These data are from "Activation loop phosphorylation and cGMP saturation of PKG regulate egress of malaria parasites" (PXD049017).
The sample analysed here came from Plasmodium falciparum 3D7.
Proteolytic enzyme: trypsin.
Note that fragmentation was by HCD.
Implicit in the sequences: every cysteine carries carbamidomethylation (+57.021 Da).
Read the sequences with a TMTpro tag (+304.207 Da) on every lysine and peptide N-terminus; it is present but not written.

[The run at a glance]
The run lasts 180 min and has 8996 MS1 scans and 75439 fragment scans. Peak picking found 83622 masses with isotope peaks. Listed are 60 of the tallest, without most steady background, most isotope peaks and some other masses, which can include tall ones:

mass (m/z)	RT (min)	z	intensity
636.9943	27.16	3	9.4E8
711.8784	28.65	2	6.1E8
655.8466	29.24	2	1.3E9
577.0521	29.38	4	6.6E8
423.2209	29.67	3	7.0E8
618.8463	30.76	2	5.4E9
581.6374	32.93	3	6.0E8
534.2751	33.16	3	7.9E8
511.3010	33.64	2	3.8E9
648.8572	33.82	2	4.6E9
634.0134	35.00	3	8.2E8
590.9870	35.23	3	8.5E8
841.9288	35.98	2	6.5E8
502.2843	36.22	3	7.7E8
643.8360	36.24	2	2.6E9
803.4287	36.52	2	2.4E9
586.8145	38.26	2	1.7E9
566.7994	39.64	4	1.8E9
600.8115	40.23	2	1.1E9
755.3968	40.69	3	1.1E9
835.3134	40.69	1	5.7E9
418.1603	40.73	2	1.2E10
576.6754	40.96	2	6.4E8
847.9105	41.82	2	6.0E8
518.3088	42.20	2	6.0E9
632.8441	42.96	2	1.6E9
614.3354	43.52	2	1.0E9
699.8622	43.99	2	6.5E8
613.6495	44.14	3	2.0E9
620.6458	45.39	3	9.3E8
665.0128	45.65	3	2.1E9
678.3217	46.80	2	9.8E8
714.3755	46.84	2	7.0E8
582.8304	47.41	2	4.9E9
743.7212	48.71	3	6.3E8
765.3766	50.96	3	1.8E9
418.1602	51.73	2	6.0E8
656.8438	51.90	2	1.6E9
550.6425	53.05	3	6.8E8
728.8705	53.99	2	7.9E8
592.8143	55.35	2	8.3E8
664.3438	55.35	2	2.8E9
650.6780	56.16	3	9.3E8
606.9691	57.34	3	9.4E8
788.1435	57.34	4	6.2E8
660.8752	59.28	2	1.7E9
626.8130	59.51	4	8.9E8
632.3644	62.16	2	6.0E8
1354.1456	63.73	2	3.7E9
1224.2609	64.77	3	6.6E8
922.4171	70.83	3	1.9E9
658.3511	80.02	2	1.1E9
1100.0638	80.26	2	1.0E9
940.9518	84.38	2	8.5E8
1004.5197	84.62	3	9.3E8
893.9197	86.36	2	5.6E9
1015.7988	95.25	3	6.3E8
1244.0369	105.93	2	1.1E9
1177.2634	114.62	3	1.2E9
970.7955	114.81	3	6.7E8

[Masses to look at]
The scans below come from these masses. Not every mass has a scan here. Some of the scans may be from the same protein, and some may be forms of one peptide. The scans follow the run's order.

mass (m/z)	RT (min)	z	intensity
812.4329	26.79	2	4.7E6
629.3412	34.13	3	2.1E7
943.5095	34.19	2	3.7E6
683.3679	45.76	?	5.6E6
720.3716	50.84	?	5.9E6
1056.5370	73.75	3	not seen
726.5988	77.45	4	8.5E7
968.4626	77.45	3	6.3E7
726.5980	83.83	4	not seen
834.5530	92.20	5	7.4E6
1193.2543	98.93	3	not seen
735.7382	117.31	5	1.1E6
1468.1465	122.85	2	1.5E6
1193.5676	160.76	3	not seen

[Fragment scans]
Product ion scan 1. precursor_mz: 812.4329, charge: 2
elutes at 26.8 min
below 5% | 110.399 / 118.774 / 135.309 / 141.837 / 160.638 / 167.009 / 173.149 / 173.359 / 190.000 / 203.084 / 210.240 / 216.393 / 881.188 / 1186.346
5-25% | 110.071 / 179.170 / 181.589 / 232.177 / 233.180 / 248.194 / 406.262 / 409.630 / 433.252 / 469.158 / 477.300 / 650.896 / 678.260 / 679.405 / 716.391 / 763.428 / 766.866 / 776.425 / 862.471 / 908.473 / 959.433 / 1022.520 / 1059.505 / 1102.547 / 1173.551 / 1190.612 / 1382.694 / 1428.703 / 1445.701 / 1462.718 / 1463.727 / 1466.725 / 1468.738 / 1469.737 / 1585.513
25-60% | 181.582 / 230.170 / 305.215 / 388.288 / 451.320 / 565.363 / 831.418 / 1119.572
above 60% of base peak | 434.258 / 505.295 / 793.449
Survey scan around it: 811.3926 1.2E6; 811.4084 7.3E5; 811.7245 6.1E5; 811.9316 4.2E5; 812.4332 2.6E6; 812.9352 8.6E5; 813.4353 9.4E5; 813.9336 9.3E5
Proposed sequence: EAPNN[+0.9840]NNNK
Probability correct: 0.99
Also possible: none in contention
From: leucine--tRNA ligase (PF3D7_0622800, C6KT64)
Annotated peaks: {"intact tag": 305.215, "a1": 406.262, "b1": 434.258, "y1": 451.320, "a2": 477.300, "b2": 505.295, "y2": 565.363, "y3": 679.405, "b4": 716.391, "y4-NH3": 776.425, "y4": 793.449, "b5": 831.418, "y5": 908.473, "y6": 1022.520, "b7": 1059.505, "y7-NH3": 1102.547, "y7": 1119.572, "b8": 1173.551, "y8": 1190.612}

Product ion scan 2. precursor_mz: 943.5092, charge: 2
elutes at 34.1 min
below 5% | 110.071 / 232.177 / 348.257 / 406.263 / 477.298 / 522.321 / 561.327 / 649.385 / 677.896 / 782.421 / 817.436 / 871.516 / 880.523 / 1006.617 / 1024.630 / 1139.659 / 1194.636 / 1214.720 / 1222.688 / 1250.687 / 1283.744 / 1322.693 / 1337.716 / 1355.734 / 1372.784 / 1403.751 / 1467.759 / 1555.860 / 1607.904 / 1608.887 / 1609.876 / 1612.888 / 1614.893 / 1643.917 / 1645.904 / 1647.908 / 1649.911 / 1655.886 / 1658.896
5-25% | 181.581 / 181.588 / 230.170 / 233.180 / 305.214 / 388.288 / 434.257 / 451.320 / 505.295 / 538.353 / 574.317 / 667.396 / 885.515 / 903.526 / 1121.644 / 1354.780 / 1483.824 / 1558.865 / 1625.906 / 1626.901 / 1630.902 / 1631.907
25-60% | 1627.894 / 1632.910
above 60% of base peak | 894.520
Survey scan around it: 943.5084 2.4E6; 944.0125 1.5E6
Proposed sequence: EAS[+79.9663]KDESK
Probability correct: 0.99
Also possible: none in contention
From: STEEP1 domain-containing protein (PF3D7_1247200, Q8I4W0)
Annotated peaks: {"intact tag": 305.214, "a1": 406.263, "b1": 434.257, "y1": 451.320, "a2": 477.298, "b2": 505.295, "y2": 538.353, "b5-H3PO4++": 561.327, "b3-H3PO4": 574.317, "y3-H2O": 649.385, "y3": 667.396, "y7-H3PO4++": 677.896, "y4": 782.421, "prec-H3PO4++": 894.520, "b4-H3PO4": 1006.617, "b5-H3PO4": 1121.644, "y5": 1214.720, "b6-H3PO4": 1250.687, "y6-H3PO4": 1283.744, "b7-H3PO4": 1337.716, "y7-H3PO4": 1354.780}

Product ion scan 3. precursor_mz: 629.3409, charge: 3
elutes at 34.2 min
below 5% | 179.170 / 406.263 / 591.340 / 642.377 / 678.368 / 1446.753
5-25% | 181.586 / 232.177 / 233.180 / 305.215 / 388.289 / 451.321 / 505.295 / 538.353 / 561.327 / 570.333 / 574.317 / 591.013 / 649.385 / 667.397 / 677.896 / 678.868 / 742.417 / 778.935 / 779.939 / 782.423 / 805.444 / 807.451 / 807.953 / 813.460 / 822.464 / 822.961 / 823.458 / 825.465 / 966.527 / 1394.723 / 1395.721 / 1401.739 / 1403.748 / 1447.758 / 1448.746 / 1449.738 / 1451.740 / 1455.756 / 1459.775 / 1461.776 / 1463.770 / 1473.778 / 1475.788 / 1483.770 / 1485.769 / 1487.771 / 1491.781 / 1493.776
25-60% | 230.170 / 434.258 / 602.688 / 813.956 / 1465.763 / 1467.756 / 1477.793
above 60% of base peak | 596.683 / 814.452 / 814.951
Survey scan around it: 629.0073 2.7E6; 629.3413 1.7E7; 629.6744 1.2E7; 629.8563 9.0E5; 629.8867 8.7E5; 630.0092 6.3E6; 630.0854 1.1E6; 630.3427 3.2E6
Same neutral mass as scan 2, in a different charge state and at about the same time. The peaks in common include scan 2's b1, b2, y1, y2, y3 and y4.
Proposed sequence: EAS[+79.9663]KDESK
Probability correct: 0.99
Also possible: none in contention
From: STEEP1 domain-containing protein (PF3D7_1247200, Q8I4W0)
Annotated peaks: {"intact tag": 305.215, "a1": 406.263, "b1": 434.258, "y1": 451.321, "b2": 505.295, "y2": 538.353, "b5-H3PO4++": 561.327, "b3-H3PO4": 574.317, "prec-H3PO4+++": 596.683, "y6-H3PO4++": 642.377, "y3-H2O": 649.385, "y3": 667.397, "y7-H3PO4++": 677.896, "y4": 782.423}

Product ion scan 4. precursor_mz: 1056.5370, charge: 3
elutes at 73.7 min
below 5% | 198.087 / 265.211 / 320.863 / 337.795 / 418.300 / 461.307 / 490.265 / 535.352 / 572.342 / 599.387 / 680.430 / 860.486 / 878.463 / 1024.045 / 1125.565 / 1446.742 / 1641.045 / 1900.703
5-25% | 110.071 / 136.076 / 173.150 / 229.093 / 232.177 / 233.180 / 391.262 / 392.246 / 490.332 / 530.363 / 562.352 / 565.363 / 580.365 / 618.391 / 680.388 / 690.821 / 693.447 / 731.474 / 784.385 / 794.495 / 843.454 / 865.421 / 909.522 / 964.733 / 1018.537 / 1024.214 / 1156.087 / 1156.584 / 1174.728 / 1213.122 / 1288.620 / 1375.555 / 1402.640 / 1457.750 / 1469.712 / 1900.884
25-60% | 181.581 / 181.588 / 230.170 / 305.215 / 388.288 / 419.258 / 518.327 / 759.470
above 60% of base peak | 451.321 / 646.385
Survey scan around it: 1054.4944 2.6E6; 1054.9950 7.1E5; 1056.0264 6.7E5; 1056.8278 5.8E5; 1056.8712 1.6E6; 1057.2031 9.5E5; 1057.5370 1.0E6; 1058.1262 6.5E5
Proposed sequence: NVQIPKS[+79.9663]EDNTNDDDTLEK
Probability correct: 0.65
Also possible: NVQIPKSEDNT[+79.9663]NDDDTLEK - 0.30
The site of the modification is ambiguous.
From: leucine--tRNA ligase (PF3D7_0622800, C6KT64)
Annotated peaks, taking the likeliest candidate: {"intact tag": 305.215, "a1": 391.262, "b1": 419.258, "y1": 451.321, "a2": 490.332, "b2": 518.327, "int. PK": 530.363, "y2-H2O": 562.352, "y2": 580.365, "a3": 618.391, "b3": 646.385, "y3": 693.447, "a4": 731.474, "b4": 759.470, "y4": 794.495, "y5": 909.522, "y15-H3PO4++": 1156.087, "y15-H3PO4++ isotope": 1156.584}

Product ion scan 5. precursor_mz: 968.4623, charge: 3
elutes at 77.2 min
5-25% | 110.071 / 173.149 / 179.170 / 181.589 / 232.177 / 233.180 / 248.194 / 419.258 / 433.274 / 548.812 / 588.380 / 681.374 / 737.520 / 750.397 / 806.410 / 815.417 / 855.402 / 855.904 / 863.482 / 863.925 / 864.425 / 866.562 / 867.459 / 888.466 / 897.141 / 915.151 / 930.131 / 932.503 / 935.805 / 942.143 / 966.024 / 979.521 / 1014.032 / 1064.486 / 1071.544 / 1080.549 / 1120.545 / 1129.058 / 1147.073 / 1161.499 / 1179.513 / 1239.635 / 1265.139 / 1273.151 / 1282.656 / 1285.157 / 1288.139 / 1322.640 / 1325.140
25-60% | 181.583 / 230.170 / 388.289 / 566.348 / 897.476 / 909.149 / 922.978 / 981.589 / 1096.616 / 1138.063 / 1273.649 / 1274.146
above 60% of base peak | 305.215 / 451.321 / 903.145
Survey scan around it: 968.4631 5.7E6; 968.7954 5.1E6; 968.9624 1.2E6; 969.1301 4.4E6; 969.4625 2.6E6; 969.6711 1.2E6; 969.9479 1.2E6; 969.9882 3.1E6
Proposed sequence: KEDDYSLCRS[+79.9663]IS[+79.9663]DDK
Probability correct: 0.98
Also possible: none in contention
From: leucine--tRNA ligase (PF3D7_0622800, C6KT64)
Annotated peaks: {"intact tag": 305.215, "y1": 451.321, "b4++": 548.812, "y2": 566.348, "y3": 681.374, "b1": 737.520, "y4-H3PO4": 750.397, "y11-H3PO4++": 855.402, "y11-H3PO4++ isotope": 855.904, "y5-H3PO4": 863.482, "b2": 866.562, "b9++": 888.466, "b10-H3PO4++": 922.978, "prec-H3PO4+++": 935.805, "b11-H3PO4++": 979.521, "b3": 981.589, "b4": 1096.616}

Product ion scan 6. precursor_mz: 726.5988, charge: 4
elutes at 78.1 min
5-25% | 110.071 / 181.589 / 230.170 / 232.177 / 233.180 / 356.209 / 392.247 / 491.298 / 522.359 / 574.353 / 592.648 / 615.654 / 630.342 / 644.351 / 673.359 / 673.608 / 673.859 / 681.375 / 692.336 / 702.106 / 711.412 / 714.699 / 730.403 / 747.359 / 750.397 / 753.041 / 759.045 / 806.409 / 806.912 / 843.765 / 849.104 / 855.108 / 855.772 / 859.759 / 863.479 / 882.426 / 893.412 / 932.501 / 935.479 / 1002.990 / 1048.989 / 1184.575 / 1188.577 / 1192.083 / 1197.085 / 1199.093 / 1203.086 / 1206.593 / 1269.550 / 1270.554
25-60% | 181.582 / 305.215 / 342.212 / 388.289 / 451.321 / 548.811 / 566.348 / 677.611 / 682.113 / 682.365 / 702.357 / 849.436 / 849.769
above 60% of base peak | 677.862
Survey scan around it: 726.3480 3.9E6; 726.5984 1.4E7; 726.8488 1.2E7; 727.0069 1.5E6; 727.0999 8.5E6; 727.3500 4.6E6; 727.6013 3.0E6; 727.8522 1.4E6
The same neutral mass as scan 5, in a different charge state. The peaks in common include that scan's b4++, y1, y2 and y3.
Proposed sequence: KEDDYSLCRS[+79.9663]IS[+79.9663]DDK
Probability correct: 0.99
Also possible: none in contention
From: leucine--tRNA ligase (PF3D7_0622800, C6KT64)
Annotated peaks: {"intact tag": 305.215, "y1": 451.321, "b3++": 491.298, "b4++": 548.811, "y2": 566.348, "b9+++": 592.648, "b5++": 630.342, "b6++": 673.859, "y3": 681.375, "prec-H3PO4++++": 702.106, "prec-H3PO4++++ isotope": 702.357, "b7++": 730.403, "y4-H3PO4": 750.397, "y5-H3PO4": 863.479}

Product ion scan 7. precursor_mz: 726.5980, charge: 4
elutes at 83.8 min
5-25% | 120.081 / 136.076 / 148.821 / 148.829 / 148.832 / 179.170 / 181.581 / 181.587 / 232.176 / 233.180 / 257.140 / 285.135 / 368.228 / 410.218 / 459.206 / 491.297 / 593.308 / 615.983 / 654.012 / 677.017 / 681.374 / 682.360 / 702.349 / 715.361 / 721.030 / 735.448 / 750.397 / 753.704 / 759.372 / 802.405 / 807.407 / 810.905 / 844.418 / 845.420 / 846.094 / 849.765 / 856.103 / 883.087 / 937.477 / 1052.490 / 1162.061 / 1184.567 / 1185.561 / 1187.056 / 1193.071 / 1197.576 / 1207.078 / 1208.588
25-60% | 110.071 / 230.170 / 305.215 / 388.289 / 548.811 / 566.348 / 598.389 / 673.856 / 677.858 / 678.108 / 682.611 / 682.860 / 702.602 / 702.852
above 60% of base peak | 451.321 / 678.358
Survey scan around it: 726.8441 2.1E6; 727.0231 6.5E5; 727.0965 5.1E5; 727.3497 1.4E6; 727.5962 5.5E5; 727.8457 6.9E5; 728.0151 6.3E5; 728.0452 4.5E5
Same neutral mass as scan 5, at another charge, but 7 min later. The peaks in common include that scan's b4++, y1, y2 and y3.
Proposed sequence: KEDDYSLCRS[+79.9663]IS[+79.9663]DDK
Probability correct: 0.85
Also possible: KEDDYS[+79.9663]LCRSIS[+79.9663]DDK - 0.05; KEDDY[+79.9663]SLCRSIS[+79.9663]DDK - 0.05
The site of the modification is ambiguous.
From: leucine--tRNA ligase (PF3D7_0622800, C6KT64)
Annotated peaks, taking the likeliest candidate: {"Imm-Y": 136.076, "intact tag": 305.215, "y1": 451.321, "b3++": 491.297, "b4++": 548.811, "y2": 566.348, "b6++": 673.856, "y3": 681.374, "y4-H3PO4": 750.397}

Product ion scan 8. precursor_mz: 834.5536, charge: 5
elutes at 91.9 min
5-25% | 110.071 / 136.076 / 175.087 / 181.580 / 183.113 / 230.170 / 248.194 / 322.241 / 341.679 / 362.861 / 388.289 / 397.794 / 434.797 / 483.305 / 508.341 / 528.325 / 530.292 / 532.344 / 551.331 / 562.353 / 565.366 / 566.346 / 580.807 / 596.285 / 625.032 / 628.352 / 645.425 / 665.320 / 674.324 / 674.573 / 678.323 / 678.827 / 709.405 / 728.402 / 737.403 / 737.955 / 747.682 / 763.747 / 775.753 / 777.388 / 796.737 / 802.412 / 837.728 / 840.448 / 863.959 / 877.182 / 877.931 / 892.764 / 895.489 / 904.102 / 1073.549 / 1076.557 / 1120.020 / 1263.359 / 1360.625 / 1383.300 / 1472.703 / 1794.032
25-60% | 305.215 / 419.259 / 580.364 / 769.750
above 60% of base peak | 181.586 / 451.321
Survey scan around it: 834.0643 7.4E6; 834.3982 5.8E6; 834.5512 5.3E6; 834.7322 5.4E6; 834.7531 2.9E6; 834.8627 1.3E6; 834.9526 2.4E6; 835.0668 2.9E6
Proposed sequence: unidentified

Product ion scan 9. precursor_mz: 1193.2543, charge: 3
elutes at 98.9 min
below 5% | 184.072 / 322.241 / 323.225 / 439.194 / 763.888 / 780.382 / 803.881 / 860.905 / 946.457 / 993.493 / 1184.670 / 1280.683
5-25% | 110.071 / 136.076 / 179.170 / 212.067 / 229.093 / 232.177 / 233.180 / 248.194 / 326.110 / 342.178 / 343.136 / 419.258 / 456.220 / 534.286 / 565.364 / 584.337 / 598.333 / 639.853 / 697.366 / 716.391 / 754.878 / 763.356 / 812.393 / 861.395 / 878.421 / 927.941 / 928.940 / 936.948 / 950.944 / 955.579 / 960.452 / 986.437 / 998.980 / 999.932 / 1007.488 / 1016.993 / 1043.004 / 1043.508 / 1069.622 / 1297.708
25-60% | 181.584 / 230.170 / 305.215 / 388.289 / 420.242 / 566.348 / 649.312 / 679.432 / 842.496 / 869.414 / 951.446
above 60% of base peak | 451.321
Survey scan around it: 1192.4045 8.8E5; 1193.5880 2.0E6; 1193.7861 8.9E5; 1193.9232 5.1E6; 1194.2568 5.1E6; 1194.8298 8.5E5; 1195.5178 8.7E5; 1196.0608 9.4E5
Proposed sequence: no reliable match

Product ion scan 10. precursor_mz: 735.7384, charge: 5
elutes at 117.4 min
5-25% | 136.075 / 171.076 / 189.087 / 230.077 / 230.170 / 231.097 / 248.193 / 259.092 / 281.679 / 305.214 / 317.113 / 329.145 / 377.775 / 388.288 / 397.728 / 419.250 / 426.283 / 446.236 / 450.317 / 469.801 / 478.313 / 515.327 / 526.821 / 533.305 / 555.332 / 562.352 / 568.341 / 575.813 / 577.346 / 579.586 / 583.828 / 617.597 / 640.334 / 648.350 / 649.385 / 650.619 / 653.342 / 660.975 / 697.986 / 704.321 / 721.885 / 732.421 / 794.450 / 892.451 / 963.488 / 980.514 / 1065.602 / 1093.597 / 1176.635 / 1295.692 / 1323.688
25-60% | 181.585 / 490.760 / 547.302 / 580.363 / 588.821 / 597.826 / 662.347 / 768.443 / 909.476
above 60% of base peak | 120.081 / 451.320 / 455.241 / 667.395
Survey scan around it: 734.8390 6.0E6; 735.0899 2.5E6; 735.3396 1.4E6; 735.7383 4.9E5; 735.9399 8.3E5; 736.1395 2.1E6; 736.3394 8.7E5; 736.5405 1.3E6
Proposed sequence: no peptide assigned

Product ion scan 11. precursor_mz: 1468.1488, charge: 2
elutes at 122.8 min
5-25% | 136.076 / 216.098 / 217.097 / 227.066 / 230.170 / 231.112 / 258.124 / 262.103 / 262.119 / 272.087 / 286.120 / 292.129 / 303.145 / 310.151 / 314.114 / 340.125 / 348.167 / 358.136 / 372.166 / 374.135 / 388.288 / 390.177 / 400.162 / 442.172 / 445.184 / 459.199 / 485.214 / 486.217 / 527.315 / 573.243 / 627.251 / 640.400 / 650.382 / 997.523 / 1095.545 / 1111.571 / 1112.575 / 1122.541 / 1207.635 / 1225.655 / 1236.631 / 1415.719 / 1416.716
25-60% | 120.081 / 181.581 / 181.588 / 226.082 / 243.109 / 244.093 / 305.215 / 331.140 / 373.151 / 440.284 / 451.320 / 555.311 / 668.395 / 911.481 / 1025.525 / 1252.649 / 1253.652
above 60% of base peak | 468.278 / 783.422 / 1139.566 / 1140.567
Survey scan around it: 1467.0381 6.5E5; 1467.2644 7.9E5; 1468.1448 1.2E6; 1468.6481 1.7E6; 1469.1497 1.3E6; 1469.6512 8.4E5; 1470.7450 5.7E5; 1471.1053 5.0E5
Proposed sequence: no confident match

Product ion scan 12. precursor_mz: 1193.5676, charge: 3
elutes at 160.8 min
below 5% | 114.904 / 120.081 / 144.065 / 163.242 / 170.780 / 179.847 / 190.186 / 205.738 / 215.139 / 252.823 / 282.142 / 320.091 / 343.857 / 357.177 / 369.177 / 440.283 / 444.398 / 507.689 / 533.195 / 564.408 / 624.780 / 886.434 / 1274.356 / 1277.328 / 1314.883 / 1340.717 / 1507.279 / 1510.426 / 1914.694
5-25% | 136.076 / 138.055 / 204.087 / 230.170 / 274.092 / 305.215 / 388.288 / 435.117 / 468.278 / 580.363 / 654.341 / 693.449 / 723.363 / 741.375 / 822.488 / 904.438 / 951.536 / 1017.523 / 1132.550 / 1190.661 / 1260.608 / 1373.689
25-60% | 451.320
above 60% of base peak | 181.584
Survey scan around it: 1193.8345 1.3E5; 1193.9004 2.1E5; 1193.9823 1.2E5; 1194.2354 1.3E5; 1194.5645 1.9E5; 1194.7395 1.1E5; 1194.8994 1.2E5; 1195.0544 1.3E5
Proposed sequence: unidentified

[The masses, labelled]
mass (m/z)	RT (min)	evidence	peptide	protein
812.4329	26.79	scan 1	EAPNN[+0.9840]NNNK	leucine--tRNA ligase (C6KT64)
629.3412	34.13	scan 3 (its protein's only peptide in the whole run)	EAS[+79.9663]KDESK	STEEP1 domain-containing protein (Q8I4W0) (rests on one peptide)
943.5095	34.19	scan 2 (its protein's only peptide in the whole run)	EAS[+79.9663]KDESK	STEEP1 domain-containing protein (Q8I4W0) (rests on one peptide)
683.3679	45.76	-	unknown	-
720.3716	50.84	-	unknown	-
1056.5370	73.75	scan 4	NVQIPKS[+79.9663]EDNTNDDDTLEK (site uncertain)	leucine--tRNA ligase (C6KT64)
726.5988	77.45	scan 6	KEDDYSLCRS[+79.9663]IS[+79.9663]DDK	leucine--tRNA ligase (C6KT64)
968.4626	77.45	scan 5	KEDDYSLCRS[+79.9663]IS[+79.9663]DDK	leucine--tRNA ligase (C6KT64)
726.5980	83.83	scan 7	KEDDYSLCRS[+79.9663]IS[+79.9663]DDK (site uncertain)	leucine--tRNA ligase (C6KT64)
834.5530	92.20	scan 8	unknown	-
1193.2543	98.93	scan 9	unknown	-
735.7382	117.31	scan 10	unknown	-
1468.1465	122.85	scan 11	unknown	-
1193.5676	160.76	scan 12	unknown	-

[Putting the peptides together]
- Scans 1, 4, 5, 6 and 7: 3 peptides of leucine--tRNA ligase (PF3D7_0622800, C6KT64). These scans cover residues 114-128, 312-320 and 477-495 of its 1447 residues.